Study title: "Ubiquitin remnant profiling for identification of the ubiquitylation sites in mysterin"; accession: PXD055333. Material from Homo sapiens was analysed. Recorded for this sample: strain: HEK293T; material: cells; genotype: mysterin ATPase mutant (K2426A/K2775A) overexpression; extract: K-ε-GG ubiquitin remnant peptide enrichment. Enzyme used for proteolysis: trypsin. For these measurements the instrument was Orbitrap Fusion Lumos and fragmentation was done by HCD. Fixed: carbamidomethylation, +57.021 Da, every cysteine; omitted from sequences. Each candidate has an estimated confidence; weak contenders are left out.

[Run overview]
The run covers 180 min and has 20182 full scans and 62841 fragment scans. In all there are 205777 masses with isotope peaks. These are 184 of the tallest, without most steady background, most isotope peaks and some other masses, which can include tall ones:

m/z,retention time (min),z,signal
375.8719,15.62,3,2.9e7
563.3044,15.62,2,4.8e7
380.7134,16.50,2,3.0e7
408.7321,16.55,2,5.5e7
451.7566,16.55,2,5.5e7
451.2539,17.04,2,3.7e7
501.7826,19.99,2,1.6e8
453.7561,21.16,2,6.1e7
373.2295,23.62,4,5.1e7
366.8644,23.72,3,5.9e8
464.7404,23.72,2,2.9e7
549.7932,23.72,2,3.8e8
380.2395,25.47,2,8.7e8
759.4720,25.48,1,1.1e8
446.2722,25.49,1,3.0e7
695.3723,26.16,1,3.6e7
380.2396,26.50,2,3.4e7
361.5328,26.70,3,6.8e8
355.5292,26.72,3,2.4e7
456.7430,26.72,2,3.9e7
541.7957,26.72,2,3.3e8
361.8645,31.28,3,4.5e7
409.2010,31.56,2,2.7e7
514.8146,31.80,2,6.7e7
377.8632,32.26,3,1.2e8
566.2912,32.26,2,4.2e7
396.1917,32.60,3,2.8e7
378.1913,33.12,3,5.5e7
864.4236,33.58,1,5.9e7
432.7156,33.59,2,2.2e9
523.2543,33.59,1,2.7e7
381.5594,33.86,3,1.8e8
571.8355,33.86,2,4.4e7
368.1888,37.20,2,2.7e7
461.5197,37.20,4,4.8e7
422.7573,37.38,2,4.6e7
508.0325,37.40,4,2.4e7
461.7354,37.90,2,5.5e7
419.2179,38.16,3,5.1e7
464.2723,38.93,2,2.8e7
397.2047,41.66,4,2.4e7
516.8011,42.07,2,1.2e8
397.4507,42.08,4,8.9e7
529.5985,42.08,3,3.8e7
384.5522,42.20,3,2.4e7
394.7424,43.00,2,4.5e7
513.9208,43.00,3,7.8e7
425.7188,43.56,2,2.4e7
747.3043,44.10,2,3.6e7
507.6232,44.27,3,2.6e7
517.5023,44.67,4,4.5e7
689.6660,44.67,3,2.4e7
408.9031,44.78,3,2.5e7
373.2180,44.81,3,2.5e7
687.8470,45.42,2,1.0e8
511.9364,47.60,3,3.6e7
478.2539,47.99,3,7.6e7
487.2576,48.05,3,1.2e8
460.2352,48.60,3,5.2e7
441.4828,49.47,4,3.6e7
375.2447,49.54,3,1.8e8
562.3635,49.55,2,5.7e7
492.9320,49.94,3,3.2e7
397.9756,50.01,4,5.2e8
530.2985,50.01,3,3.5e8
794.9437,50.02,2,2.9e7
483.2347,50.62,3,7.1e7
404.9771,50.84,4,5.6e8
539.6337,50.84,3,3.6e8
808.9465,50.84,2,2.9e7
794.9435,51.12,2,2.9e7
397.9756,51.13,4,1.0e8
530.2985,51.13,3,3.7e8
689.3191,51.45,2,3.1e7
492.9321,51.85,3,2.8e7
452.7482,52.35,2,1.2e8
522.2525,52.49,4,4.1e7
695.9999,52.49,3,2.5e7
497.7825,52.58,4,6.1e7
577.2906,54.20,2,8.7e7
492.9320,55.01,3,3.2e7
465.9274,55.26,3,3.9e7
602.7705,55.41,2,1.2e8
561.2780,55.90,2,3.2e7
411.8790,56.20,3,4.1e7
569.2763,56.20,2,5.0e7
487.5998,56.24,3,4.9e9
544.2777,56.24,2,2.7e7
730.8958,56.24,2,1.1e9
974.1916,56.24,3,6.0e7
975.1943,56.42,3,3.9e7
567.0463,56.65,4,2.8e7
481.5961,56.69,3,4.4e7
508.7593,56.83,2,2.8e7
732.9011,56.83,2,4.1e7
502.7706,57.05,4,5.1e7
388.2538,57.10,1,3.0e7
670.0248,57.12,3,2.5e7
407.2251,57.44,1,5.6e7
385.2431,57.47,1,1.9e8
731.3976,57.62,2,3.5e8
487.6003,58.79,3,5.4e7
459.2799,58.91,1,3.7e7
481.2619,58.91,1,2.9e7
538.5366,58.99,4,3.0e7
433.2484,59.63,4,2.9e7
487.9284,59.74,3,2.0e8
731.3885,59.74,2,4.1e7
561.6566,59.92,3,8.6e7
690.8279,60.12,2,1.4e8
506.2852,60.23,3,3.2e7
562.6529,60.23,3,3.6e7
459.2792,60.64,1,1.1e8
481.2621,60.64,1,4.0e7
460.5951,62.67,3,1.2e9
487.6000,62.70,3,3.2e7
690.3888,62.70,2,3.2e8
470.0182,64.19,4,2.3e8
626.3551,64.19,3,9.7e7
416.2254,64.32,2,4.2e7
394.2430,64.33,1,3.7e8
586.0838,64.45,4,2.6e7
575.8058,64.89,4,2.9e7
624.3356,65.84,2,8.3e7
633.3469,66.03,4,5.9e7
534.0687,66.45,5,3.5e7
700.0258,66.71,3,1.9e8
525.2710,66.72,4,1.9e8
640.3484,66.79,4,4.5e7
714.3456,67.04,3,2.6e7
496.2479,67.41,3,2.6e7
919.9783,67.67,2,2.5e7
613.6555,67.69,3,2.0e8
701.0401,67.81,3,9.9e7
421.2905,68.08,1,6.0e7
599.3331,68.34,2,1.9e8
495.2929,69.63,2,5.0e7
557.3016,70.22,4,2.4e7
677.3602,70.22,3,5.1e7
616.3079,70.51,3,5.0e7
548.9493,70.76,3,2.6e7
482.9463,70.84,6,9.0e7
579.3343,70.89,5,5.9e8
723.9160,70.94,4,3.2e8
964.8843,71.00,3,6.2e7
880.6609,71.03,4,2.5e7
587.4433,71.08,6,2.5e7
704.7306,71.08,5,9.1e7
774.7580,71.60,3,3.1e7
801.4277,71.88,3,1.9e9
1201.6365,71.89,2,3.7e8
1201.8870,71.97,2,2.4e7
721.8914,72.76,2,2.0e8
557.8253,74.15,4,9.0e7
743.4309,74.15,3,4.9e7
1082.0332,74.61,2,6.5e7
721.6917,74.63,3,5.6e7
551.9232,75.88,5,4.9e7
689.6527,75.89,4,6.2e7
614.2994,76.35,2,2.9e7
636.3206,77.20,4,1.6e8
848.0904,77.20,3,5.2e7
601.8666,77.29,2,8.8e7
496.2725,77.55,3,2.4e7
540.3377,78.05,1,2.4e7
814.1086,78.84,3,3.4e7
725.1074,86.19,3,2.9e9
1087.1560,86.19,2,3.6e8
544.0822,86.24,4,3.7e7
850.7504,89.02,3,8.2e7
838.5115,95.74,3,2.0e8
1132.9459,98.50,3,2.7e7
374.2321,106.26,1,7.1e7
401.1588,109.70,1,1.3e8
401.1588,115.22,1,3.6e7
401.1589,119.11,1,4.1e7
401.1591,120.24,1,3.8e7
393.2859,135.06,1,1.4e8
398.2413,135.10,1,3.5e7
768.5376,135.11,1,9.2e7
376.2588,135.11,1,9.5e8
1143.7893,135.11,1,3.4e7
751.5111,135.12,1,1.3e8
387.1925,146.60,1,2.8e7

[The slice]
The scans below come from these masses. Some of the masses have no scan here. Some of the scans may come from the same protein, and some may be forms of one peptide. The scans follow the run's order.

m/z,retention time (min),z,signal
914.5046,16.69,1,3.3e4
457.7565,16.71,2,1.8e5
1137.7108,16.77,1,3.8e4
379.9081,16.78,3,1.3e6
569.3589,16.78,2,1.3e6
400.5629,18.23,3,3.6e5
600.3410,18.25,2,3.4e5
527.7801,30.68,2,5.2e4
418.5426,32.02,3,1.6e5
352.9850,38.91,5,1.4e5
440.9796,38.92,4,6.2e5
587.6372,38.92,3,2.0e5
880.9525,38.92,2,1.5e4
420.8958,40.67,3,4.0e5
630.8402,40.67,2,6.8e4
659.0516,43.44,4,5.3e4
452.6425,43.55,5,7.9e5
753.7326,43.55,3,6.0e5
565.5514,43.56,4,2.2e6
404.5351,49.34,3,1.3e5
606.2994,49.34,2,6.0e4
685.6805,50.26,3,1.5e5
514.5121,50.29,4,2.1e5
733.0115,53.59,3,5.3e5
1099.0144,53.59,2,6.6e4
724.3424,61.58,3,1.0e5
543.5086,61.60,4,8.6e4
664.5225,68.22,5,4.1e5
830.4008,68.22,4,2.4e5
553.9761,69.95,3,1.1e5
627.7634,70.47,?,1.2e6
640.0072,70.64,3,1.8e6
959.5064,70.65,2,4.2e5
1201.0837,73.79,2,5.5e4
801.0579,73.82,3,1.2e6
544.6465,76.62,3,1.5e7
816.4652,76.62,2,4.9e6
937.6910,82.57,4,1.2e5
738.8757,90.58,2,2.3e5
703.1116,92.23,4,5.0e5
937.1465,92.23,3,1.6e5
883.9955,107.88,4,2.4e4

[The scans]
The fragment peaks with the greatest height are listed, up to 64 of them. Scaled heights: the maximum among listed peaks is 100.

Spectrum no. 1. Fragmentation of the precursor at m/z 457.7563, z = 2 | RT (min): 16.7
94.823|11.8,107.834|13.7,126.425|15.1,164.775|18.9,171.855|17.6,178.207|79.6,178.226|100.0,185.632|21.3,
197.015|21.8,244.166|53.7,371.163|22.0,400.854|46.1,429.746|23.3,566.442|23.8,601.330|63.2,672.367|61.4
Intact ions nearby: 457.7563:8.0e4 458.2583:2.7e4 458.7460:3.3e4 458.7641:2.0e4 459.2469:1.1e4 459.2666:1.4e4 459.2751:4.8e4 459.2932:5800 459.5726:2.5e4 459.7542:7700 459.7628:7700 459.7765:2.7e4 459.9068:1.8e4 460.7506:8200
Match: K[GG]AAGGATPK
Assignment confidence: good
Source protein: Histone H1.2 (H1-2, P16403)
Fragment annotation: y2 244.166 | y7 601.330 | y8 672.367

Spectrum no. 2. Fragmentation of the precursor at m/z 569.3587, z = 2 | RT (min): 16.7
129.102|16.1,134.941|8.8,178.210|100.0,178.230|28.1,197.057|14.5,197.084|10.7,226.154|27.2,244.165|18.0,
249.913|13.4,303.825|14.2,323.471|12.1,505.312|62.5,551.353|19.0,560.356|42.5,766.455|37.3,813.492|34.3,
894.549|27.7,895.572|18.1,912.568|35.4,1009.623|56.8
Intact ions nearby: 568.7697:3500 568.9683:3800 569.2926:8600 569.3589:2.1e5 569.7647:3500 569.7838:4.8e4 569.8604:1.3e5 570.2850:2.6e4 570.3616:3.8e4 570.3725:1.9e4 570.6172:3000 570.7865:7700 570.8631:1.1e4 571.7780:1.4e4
Match: KPVGAAK[GG]KPK
Assignment confidence: good
Next best: KPVGAAKK[GG]PK (speculative)
Positional isomers that this scan does not fully resolve.
Source protein: Histone H1.2 (H1-2, P16403)
Fragment annotation for the first candidate: y2 244.165 | y7 813.492 | y8 912.568 | y9 1009.623 | y9++ 505.312 | b2 226.154 | b7 766.455 | b8 894.549 | y1-H2O 129.102 | parent-H2O++ 560.356

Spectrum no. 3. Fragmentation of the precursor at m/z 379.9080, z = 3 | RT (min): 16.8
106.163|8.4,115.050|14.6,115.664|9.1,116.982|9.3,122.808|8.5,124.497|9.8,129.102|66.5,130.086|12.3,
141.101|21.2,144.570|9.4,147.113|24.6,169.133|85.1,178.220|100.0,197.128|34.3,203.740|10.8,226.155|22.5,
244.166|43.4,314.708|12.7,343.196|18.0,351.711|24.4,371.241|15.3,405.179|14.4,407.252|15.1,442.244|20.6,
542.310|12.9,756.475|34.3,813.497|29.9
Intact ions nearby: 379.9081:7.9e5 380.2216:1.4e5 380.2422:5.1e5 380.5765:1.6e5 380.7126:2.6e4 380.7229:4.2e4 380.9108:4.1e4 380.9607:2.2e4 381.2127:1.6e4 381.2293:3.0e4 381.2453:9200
Same neutral mass as scan 2, at another charge and at about the same time. The peaks in common include that scan's b2, y2 and y7.
Match: KPVGAAK[GG]KPK
Assignment confidence: tentative
Next best: KPVGAAKK[GG]PK (tentative)
Positional isomers that this scan does not fully resolve.
Source protein: Histone H1.2 (H1-2, P16403)
Fragment annotation for the first candidate: y1 147.113 | y2 244.166 | y6 756.475 | y7 813.497 | y7++ 407.252 | b2 226.155 | y1-H2O 129.102 | y1-NH3 130.086 | int GAAK[GG] 442.244

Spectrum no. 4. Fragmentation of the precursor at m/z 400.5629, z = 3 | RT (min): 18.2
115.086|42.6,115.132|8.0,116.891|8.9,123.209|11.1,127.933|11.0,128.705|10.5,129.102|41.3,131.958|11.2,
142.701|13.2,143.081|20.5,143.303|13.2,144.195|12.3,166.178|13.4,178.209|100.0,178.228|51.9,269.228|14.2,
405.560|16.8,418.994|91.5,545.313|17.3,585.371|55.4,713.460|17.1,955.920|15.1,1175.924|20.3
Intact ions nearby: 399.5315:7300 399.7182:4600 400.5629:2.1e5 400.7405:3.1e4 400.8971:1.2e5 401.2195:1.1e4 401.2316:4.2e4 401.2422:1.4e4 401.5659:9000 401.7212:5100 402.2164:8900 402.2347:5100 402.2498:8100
Match: AASGEAKPK[GG]VK
Assignment confidence: good
Source protein: Histone H1.2 (H1-2, P16403)
Fragment annotation: y4 585.371 | y5 713.460 | b2 143.081 | y1-H2O 129.102 | a2 115.086

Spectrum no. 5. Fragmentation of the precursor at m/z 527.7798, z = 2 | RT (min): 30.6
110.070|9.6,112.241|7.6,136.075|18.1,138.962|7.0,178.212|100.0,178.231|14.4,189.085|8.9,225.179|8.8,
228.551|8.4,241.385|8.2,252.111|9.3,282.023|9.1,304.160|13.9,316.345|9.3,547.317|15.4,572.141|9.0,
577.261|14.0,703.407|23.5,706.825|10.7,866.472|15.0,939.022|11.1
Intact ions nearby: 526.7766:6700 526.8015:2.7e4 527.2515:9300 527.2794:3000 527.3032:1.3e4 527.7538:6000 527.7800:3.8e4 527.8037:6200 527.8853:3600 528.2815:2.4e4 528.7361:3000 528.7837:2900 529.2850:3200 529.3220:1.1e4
Match: STYGVTK[GG]GK
Assignment confidence: fair
Next best: STYGVTKGK[GG] (speculative)
Positional isomers that this scan does not fully resolve.
Source protein: Heterogeneous nuclear ribonucleoprotein U-like protein 2 (HNRNPUL2, Q1KMD3)
Fragment annotation for the first candidate: y4 547.317 | y6 703.407 | y7 866.472 | b2 189.085 | Y immonium 136.075

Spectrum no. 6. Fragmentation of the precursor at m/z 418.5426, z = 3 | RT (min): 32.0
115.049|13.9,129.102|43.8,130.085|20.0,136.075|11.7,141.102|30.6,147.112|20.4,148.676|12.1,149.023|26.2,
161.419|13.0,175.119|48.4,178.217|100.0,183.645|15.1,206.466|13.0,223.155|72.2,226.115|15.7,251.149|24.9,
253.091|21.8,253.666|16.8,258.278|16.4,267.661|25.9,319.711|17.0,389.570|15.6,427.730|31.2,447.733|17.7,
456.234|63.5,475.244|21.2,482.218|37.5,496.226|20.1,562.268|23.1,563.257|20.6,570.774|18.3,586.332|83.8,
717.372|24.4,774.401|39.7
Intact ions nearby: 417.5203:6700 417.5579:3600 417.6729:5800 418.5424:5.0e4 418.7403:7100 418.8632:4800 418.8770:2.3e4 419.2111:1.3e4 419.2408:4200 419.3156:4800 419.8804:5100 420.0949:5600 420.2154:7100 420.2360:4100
Match: LNDHGK[GG]NWR
Assignment confidence: firm
Source protein: Epsin-1 (EPN1, Q9Y6I3) (or a close relative)
Fragment annotation: y1 175.119 | y3 475.244 | y4 717.372 | y5 774.401 | y6++ 456.234 | y8++ 570.774

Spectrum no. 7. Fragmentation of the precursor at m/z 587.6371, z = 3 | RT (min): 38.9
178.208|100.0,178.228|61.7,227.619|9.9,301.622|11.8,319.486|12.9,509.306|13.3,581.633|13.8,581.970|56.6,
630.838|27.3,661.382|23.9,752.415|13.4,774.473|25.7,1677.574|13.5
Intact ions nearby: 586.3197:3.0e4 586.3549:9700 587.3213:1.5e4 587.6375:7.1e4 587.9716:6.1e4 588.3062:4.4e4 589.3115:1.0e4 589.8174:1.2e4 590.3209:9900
Match: EENKGGEDKLK[GG]MIR
Assignment confidence: good
Source protein: 14-3-3 protein epsilon (YWHAE, P62258)
Fragment annotation: y4 661.382 | y5 774.473 | y7++ 509.306 | y10++ 630.838 | parent-H2O+++ 581.633 | parent-NH3+++ 581.970

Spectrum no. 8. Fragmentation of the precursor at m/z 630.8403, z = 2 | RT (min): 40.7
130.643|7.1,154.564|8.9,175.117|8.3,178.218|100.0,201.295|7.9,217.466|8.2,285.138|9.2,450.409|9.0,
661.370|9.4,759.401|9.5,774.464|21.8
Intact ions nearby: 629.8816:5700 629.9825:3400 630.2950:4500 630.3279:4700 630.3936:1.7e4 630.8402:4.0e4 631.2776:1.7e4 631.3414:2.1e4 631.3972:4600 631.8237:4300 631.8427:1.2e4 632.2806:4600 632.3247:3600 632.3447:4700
Match: GGEDKLK[GG]MIR
Assignment confidence: good
Source protein: 14-3-3 protein epsilon (YWHAE, P62258)
Fragment annotation: y1 175.117 | y4 661.370 | y5 774.464

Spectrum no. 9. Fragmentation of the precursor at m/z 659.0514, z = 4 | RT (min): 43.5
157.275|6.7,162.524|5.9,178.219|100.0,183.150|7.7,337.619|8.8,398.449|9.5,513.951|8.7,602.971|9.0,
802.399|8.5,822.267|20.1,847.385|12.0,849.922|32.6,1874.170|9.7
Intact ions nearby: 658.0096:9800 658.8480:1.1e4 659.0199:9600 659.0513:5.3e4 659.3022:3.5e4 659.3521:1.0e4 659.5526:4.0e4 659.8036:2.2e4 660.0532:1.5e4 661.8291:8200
Match: HSYCCGGLPTESPHSSVK[GG]ASTTR
Assignment confidence: tentative
Source protein: Adhesion G protein-coupled receptor L2 (ADGRL2, O95490), if the peptide is right
Fragment annotation: y15++ 849.922 | b7 822.267

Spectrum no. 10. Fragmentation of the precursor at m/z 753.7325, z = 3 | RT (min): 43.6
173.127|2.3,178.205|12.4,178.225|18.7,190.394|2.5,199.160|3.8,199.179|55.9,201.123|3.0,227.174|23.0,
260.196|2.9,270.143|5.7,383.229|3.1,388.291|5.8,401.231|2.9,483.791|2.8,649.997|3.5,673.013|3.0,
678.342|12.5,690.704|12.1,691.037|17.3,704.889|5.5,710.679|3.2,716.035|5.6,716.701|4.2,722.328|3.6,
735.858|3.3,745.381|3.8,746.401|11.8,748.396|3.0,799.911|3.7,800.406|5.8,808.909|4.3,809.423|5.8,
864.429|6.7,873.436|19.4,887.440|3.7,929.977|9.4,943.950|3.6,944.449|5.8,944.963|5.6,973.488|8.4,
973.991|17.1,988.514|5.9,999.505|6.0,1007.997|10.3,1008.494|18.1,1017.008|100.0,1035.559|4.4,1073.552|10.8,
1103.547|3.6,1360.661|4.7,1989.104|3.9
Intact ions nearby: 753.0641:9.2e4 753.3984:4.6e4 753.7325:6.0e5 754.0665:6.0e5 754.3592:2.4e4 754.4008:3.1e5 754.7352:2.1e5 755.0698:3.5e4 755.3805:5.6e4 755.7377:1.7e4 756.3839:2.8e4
Match: IISSIEQKEENK[GG]GGEDKLK
Assignment confidence: good
Source protein: 14-3-3 protein epsilon (YWHAE, P62258)
Fragment annotation: y2 260.196 | y3 388.291 | y7 746.401 | y11 1360.661 | y13++ 808.909 | y14++ 873.436 | y15++ 929.977 | y16++ 973.488 | y17++ 1017.008 | y17+++ 678.342 | y18++ 1073.552 | y18+++ 716.035 | b2 227.174 | y13-H2O++ 799.911 | y13-NH3++ 800.406 | y14-H2O++ 864.429 | y17-H2O++ 1007.997 | y17-NH3++ 1008.494 | b4-H2O 383.229 | b12-H2O++ 748.396 | a2 199.179 | int IS-CO 173.127 | int IS 201.123 | y16++ iso1 973.991

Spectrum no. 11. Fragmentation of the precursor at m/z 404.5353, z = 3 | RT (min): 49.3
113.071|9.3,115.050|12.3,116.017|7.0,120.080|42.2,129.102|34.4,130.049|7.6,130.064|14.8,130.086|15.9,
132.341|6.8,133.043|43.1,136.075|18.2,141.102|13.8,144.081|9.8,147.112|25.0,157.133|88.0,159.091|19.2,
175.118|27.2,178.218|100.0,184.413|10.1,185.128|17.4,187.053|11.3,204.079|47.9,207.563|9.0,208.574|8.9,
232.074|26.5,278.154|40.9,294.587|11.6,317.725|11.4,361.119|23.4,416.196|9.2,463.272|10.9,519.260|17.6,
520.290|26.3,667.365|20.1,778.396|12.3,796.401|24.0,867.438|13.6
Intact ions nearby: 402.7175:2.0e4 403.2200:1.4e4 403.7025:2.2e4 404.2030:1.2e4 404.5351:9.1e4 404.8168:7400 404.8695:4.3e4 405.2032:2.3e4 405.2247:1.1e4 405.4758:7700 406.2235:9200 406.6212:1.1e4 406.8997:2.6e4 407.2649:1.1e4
Match: ALCAEFK[GG]MK
Assignment confidence: firm
Source protein: Translation initiation factor eIF2B subunit gamma (EIF2B3, Q9NR50)
Fragment annotation: y1 147.112 | y2 278.154 | y3 520.290 | y4 667.365 | y5 796.401 | y6 867.438 | b2 185.128 | b4 416.196 | y1-H2O 129.102 | y1-NH3 130.086 | y5-H2O 778.396 | a2 157.133 | int CAE 361.119 | int EFK[GG] 519.260 | F immonium 120.080 | C(cam) immonium 133.043

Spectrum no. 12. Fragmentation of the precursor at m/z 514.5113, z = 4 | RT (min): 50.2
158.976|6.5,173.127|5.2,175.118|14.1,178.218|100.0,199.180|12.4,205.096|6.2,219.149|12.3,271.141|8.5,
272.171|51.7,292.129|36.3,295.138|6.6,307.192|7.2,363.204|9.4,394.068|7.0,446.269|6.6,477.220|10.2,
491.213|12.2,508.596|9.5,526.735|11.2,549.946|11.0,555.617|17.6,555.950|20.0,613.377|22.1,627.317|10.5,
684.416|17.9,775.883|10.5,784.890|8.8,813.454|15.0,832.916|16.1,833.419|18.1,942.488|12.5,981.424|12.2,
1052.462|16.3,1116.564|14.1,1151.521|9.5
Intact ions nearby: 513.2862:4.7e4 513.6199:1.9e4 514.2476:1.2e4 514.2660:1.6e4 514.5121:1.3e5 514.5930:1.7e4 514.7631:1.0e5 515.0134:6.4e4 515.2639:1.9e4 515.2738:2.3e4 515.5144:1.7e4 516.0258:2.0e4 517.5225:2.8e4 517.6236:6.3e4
Match: SGFVPNTVHSSEEAVK[GG]PR
Assignment confidence: firm
Source protein: Ras-related protein Rab-39A (RAB39A, Q14964)
Fragment annotation: y1 175.118 | y2 272.171 | y4 613.377 | y4++ 307.192 | y5 684.416 | y6 813.454 | y7 942.488 | y9 1116.564 | y10++ 627.317 | y14++ 832.916 | y14+++ 555.617 | b3 292.129 | y13-NH3++ 775.883 | int GF 205.096 | y14+++ iso1 555.950 | y14++ iso1 833.419

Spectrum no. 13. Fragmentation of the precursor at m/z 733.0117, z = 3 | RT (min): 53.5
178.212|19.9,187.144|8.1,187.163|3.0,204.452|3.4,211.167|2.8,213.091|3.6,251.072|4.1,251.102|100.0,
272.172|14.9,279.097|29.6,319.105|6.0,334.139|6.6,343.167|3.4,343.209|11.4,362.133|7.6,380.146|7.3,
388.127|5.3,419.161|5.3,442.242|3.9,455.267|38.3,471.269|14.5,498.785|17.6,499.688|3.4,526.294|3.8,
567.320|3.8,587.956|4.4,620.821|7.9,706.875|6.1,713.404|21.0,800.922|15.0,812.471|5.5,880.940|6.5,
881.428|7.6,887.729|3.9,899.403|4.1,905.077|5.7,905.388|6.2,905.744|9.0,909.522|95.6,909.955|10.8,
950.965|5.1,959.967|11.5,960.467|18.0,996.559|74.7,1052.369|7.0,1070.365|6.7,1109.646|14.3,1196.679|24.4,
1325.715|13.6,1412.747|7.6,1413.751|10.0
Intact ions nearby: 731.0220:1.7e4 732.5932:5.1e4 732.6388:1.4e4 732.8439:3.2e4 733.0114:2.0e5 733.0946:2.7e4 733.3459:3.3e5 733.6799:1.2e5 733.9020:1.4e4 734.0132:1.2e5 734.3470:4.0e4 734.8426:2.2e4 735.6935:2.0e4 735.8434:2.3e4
Match: DYTGCSTSESLSPVK[GG]QAPR
Assignment confidence: firm
Source protein: Myelin protein zero-like protein 1 (MPZL1, O95297)
Fragment annotation: y2 272.172 | y3 343.209 | y4 471.269 | y5 713.404 | y6 812.471 | y7 909.522 | y7++ 455.267 | y8 996.559 | y8++ 498.785 | y9 1109.646 | y10 1196.679 | y11 1325.715 | y12 1412.747 | y12++ 706.875 | y14++ 800.922 | y15++ 880.940 | y17++ 959.967 | b2 279.097 | b3 380.146 | y17-H2O++ 950.965 | b3-H2O 362.133 | b4-H2O 419.161 | b10-H2O 1070.365 | a2 251.102 | int TGC 319.105 | int K[GG]QA 442.242 | int SPVK[GG] 526.294 | y17++ iso1 960.467 | y12 iso1 1413.751

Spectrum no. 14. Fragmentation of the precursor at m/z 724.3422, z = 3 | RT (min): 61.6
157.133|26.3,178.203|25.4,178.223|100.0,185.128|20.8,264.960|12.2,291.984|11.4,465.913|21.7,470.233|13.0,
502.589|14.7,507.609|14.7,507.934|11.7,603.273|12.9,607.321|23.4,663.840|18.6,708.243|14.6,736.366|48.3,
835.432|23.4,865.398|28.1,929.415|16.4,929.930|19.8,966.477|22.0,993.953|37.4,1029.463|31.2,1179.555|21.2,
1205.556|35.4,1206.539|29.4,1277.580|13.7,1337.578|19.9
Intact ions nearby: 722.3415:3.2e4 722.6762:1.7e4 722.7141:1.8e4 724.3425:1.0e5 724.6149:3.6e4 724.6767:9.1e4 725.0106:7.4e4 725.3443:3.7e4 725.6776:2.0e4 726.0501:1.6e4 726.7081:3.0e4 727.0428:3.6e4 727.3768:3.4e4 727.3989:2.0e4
Match: LAEQAERYDEMVESMK[GG]K
Assignment confidence: good
Next best: LAEQAERYDEMVESMKK[GG] (speculative)
Positional isomers that this scan does not fully resolve.
Source protein: 14-3-3 protein epsilon (YWHAE, P62258)
Fragment annotation for the first candidate: y4 607.321 | y5 736.366 | y6 835.432 | y7 966.477 | y13++ 865.398 | y14++ 929.415 | y15++ 993.953 | y16++ 1029.463 | b2 185.128 | b10 1205.556 | b10++ 603.273 | a2 157.133

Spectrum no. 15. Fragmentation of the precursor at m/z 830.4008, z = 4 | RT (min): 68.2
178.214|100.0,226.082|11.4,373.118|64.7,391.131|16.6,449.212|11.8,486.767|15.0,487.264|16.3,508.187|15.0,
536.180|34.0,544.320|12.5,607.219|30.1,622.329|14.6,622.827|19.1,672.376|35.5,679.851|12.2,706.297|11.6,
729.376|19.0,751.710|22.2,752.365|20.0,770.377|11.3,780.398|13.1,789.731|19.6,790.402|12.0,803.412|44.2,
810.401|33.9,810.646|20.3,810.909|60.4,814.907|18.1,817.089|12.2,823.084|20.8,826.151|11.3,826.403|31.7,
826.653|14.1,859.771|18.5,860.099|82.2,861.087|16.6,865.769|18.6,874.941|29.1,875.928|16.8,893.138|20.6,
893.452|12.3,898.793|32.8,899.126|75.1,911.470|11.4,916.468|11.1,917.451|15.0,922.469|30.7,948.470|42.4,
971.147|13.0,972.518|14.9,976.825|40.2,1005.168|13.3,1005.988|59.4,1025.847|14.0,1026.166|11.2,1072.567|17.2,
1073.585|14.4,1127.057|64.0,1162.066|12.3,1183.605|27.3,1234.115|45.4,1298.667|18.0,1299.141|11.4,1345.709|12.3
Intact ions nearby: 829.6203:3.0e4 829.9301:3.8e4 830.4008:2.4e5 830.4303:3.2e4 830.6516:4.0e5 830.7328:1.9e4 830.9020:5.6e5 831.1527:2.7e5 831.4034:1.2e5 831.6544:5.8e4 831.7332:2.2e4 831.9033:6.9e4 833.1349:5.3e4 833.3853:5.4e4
Match: ENM[Oxidation]YAVQTLK[GG]DFQYVDRDGKDQGVNVR
Assignment confidence: firm
Source protein: Epsin-1 (EPN1, Q9Y6I3)
Fragment annotation: y5 544.320 | y6 672.376 | y9 972.518 | y9++ 486.767 | y11++ 622.329 | y12++ 679.851 | y13++ 729.376 | y14++ 810.909 | y15++ 874.941 | y16++ 948.470 | y17++ 1005.988 | y18++ 1127.057 | y18+++ 751.710 | y19++ 1183.605 | y20++ 1234.115 | y20+++ 823.084 | y21+++ 865.769 | y22+++ 898.793 | y23+++ 922.469 | y24+++ 976.825 | y25+++ 1025.847 | b3 391.131 | y7-NH3 770.377 | b2-H2O 226.082 | b3-H2O 373.118 | b4-H2O 536.180 | b5-H2O 607.219 | b6-H2O 706.297 | parent-NH3++++ 826.151 | y9++ iso1 487.264 | y11++ iso1 622.827 | parent-NH3++++ iso1 826.403 | parent-NH3++++ iso2 826.653 | y22+++ iso1 899.126

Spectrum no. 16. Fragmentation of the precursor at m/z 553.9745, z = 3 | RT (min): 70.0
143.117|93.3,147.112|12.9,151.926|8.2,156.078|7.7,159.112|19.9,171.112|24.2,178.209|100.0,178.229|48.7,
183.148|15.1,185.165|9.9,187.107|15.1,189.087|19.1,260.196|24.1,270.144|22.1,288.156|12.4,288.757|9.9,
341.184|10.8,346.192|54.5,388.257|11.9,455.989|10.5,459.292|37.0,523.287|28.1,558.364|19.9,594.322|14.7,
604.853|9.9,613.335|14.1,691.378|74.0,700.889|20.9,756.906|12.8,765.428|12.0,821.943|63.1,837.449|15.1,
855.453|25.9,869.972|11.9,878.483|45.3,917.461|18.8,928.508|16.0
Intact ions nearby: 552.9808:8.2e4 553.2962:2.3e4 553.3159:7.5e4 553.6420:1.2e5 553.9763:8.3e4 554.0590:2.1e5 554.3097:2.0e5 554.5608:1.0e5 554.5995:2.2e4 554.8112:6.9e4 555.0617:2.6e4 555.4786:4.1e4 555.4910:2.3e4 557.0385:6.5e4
Match: none found

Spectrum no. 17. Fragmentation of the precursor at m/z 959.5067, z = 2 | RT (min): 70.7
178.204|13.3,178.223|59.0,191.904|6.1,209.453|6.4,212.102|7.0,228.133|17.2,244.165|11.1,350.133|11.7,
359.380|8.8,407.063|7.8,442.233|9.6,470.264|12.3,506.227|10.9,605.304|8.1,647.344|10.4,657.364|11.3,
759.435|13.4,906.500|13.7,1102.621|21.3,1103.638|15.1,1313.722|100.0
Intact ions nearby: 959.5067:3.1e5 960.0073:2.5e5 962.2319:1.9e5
Match: GVAYDVPNPVFLEQK[GG]K
Assignment confidence: good
Source protein: Lanosterol 14-alpha demethylase (CYP51A1, Q16850)
Fragment annotation: y5 759.435 | y6 906.500 | y8 1102.621 | y10 1313.722 | y10++ 657.364 | b3 228.133 | b5 506.227 | b6 605.304 | int PN 212.102 | int AYD 350.133

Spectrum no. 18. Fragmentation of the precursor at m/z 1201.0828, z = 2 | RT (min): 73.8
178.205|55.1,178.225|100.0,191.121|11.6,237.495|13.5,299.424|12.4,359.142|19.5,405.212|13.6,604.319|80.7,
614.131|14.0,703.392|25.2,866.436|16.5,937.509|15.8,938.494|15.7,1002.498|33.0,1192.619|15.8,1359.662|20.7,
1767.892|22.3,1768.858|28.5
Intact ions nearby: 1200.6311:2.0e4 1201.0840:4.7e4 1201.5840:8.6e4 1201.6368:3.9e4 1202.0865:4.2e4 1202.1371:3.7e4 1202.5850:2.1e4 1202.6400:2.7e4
Match: YLQDNPASGEK[GG]FAYVPFGAGR
Assignment confidence: good
Source protein: Lanosterol 14-alpha demethylase (CYP51A1, Q16850)
Fragment annotation: y6 604.319 | y7 703.392 | y8 866.436 | y16 1767.892 | b3 405.212

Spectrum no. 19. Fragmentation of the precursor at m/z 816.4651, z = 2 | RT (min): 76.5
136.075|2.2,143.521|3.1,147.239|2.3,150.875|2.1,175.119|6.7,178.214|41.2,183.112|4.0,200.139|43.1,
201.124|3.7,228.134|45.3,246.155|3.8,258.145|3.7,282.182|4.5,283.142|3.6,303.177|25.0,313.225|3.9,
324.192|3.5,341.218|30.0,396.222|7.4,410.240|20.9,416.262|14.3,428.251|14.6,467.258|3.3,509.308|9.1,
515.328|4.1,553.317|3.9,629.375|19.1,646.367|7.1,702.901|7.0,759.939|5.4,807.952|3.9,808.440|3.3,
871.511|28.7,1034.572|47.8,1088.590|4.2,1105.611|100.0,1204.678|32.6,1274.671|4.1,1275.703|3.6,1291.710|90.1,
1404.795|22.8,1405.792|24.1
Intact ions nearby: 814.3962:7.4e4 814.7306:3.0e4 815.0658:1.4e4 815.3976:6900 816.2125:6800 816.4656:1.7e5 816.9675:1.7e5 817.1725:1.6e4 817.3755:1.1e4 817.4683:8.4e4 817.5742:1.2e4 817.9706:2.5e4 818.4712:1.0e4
Match: NLLSVAYK[GG]NVIGAR
Assignment confidence: firm
Source protein: 14-3-3 protein epsilon (YWHAE, P62258)
Fragment annotation: y1 175.119 | y2 246.155 | y3 303.177 | y4 416.262 | y5 515.328 | y6 629.375 | y7 871.511 | y8 1034.572 | y9 1105.611 | y10 1204.678 | y11 1291.710 | y12 1404.795 | y12++ 702.901 | b2 228.134 | b3 341.218 | b4 428.251 | y9-NH3 1088.590 | b3-NH3 324.192 | b4-H2O 410.240 | b5-H2O 509.308 | a2 200.139 | a3 313.225 | parent-NH3++ 807.952 | int LS-H2O 183.112 | int LS 201.124 | int SVA 258.145 | Y immonium 136.075 | y12 iso1 1405.792

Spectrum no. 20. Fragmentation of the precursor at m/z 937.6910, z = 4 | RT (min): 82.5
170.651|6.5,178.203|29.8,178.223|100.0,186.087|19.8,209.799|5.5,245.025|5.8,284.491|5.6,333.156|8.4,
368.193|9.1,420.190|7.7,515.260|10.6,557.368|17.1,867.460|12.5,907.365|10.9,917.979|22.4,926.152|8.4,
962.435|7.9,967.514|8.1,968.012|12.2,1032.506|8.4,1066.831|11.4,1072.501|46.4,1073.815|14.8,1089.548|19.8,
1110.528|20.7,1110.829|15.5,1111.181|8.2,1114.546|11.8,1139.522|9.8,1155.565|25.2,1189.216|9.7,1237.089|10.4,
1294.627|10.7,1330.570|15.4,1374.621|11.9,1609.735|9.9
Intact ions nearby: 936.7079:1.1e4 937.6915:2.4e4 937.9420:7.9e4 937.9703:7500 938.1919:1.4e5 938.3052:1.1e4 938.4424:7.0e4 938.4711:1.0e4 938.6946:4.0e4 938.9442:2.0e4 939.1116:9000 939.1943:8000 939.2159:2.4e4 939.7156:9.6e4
Match: ANFSLPEK[GG]CDYMDEVTYGELEKEEAQPIVTK
Assignment confidence: good
Source protein: Heterogeneous nuclear ribonucleoprotein U-like protein 2 (HNRNPUL2, Q1KMD3)
Fragment annotation: y5 557.368 | y15++ 867.460 | y16++ 917.979 | y17++ 967.514 | y19++ 1089.548 | y26+++ 1072.501 | b2 186.087 | b3 333.156 | b4 420.190 | b5-H2O 515.260 | int PEK[GG]CDY 907.365 | y17++ iso1 968.012

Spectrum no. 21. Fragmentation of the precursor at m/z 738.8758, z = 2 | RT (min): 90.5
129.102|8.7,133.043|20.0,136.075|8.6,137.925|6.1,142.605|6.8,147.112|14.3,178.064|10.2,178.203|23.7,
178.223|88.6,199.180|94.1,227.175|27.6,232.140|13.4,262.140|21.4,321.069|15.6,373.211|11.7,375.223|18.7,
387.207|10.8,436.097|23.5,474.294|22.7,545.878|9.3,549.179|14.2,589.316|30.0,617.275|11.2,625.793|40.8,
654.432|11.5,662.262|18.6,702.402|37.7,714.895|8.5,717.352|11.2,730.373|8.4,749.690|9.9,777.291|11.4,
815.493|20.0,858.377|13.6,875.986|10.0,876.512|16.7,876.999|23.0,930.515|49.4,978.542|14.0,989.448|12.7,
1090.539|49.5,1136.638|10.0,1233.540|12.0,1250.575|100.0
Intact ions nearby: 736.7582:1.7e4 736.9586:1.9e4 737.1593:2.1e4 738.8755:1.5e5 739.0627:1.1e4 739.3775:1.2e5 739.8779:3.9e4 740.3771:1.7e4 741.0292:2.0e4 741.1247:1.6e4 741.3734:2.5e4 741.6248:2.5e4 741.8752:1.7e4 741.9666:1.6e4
Match: LICCDILDVLDK
Assignment confidence: firm
Source protein: 14-3-3 protein epsilon (YWHAE, P62258)
Fragment annotation: y1 147.112 | y2 262.140 | y3 375.223 | y4 474.294 | y5 589.316 | y6 702.402 | y7 815.493 | y8 930.515 | y9 1090.539 | y10 1250.575 | y10++ 625.793 | b2 227.175 | b3 387.207 | b5 662.262 | y1-H2O 129.102 | y10-NH3 1233.540 | y10-NH3++ 617.275 | a2 199.180 | parent-NH3++ 730.373 | int CC 321.069 | int CCD 436.097 | int ICCD 549.179 | C(cam) immonium 133.043

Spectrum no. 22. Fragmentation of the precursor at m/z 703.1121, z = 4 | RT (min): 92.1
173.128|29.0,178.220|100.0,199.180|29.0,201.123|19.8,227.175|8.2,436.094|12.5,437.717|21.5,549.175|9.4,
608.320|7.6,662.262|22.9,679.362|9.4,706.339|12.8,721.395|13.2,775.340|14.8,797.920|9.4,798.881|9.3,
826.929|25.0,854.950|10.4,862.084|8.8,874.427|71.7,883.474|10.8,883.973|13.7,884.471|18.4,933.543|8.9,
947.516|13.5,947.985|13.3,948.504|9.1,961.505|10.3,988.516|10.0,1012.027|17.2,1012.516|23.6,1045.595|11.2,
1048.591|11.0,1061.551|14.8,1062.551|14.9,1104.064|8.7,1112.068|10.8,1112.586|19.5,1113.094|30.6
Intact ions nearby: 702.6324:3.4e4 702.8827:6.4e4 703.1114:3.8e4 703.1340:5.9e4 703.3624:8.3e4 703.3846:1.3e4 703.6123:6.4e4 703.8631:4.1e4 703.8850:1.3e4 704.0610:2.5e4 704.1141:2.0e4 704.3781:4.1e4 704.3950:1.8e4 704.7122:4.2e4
Match: LICCDILDVLDK[GG]HLIPAANTGESK
Assignment confidence: good
Source protein: 14-3-3 protein epsilon (YWHAE, P62258)
Fragment annotation: y7 706.339 | y9 874.427 | y9++ 437.717 | y14++ 797.920 | y17++ 961.505 | b2 227.175 | b5 662.262 | b6 775.340 | b14+++ 608.320 | a2 199.180 | int CCD 436.094

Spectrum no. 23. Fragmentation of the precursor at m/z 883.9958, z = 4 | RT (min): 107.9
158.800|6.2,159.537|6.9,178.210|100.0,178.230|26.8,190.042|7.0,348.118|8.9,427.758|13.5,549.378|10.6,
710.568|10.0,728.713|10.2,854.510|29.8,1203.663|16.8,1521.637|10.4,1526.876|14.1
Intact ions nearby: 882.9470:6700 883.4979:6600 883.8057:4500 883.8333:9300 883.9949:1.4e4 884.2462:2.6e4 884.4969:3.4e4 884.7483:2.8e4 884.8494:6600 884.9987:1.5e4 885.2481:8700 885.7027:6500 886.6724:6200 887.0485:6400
Match: MTDLTSSIPKPLLPVGNK[GG]PLIWYPLNLLER
Assignment confidence: tentative
Next best: MTDLTSSIPK[GG]PLLPVGNKPLIWYPLNLLER (speculative)
Positional isomers that this scan does not fully resolve.
Source protein: Translation initiation factor eIF2B subunit gamma (EIF2B3, Q9NR50), if the peptide is right
Fragment annotation for the first candidate: y7 854.510 | y7++ 427.758 | y9 1203.663 | y12 1526.876 | b3 348.118 | int PKPLL 549.378

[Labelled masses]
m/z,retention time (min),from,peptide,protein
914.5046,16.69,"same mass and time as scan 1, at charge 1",K[GG]AAGGATPK,H1-2
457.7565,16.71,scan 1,K[GG]AAGGATPK,H1-2
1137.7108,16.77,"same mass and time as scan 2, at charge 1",KPVGAAK[GG]KPK (site uncertain),H1-2
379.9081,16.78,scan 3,KPVGAAK[GG]KPK (site uncertain),H1-2
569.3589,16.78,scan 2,KPVGAAK[GG]KPK (site uncertain),H1-2
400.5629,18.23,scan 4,AASGEAKPK[GG]VK,H1-2
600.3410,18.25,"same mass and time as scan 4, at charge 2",AASGEAKPK[GG]VK,H1-2
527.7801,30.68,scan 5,STYGVTK[GG]GK (site uncertain),HNRNPUL2
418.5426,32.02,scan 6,LNDHGK[GG]NWR,EPN1 (or a close relative)
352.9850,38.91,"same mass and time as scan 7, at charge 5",EENKGGEDKLK[GG]MIR,YWHAE
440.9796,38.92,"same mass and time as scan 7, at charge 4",EENKGGEDKLK[GG]MIR,YWHAE
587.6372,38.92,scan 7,EENKGGEDKLK[GG]MIR,YWHAE
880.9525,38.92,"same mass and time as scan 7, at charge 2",EENKGGEDKLK[GG]MIR,YWHAE
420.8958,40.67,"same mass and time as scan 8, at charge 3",GGEDKLK[GG]MIR,YWHAE
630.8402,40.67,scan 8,GGEDKLK[GG]MIR,YWHAE
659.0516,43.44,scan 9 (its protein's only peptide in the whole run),HSYCCGGLPTESPHSSVK[GG]ASTTR (uncertain),"ADGRL2, if the peptide is right (rests on one peptide)"
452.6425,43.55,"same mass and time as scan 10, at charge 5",IISSIEQKEENK[GG]GGEDKLK,YWHAE
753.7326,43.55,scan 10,IISSIEQKEENK[GG]GGEDKLK,YWHAE
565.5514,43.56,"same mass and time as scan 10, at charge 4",IISSIEQKEENK[GG]GGEDKLK,YWHAE
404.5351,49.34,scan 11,ALCAEFK[GG]MK,EIF2B3
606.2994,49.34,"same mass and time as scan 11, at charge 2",ALCAEFK[GG]MK,EIF2B3
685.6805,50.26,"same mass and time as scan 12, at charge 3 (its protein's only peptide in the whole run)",SGFVPNTVHSSEEAVK[GG]PR,RAB39A (rests on one peptide)
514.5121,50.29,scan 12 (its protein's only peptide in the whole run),SGFVPNTVHSSEEAVK[GG]PR,RAB39A (rests on one peptide)
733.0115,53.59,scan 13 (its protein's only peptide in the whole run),DYTGCSTSESLSPVK[GG]QAPR,MPZL1 (rests on one peptide)
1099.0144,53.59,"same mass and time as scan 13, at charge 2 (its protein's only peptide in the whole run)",DYTGCSTSESLSPVK[GG]QAPR,MPZL1 (rests on one peptide)
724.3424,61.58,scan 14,LAEQAERYDEMVESMK[GG]K (site uncertain),YWHAE
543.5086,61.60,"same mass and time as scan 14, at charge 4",LAEQAERYDEMVESMK[GG]K (site uncertain),YWHAE
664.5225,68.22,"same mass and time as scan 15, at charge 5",ENM[Oxidation]YAVQTLK[GG]DFQYVDRDGKDQGVNVR,EPN1
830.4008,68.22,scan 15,ENM[Oxidation]YAVQTLK[GG]DFQYVDRDGKDQGVNVR,EPN1
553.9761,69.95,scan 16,unlabelled,-
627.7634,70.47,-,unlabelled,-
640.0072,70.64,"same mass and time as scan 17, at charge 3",GVAYDVPNPVFLEQK[GG]K,CYP51A1
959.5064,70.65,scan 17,GVAYDVPNPVFLEQK[GG]K,CYP51A1
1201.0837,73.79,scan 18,YLQDNPASGEK[GG]FAYVPFGAGR,CYP51A1
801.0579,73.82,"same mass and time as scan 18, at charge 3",YLQDNPASGEK[GG]FAYVPFGAGR,CYP51A1
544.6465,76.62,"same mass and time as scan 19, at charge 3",NLLSVAYK[GG]NVIGAR,YWHAE
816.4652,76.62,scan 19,NLLSVAYK[GG]NVIGAR,YWHAE
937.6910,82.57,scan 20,ANFSLPEK[GG]CDYMDEVTYGELEKEEAQPIVTK,HNRNPUL2
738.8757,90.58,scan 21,LICCDILDVLDK,YWHAE
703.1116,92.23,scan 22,LICCDILDVLDK[GG]HLIPAANTGESK,YWHAE
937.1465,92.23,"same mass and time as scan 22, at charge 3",LICCDILDVLDK[GG]HLIPAANTGESK,YWHAE
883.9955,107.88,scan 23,MTDLTSSIPKPLLPVGNK[GG]PLIWYPLNLLER (only a guess),"EIF2B3, if the peptide is right"

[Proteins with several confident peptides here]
- Scans 1, 2, 3 and 4: 3 peptides of Histone H1.2 (H1-2, P16403). These scans cover residues 111-121 and 130-148 of its 213 residues.
- Scans 5 and 20: 2 peptides of Heterogeneous nuclear ribonucleoprotein U-like protein 2 (HNRNPUL2, Q1KMD3). These scans cover residues 283-291 and 594-624 of its 747 residues.
- Scans 6 and 15: 2 peptides of Epsin-1 (EPN1, Q9Y6I3). These scans cover residues 64-72 and 98-124 of its 576 residues. 1 of the peptides could also come from a close relative.
- Scans 7, 8, 10, 14, 19, 21 and 22: 7 peptides of 14-3-3 protein epsilon (YWHAE, P62258). These scans cover residues 13-29, 43-56, 62-83 and 95-118 of its 255 residues.
- Scans 17 and 18: 2 peptides of Lanosterol 14-alpha demethylase (CYP51A1, Q16850). These scans cover residues 148-163 and 432-452 of its 509 residues.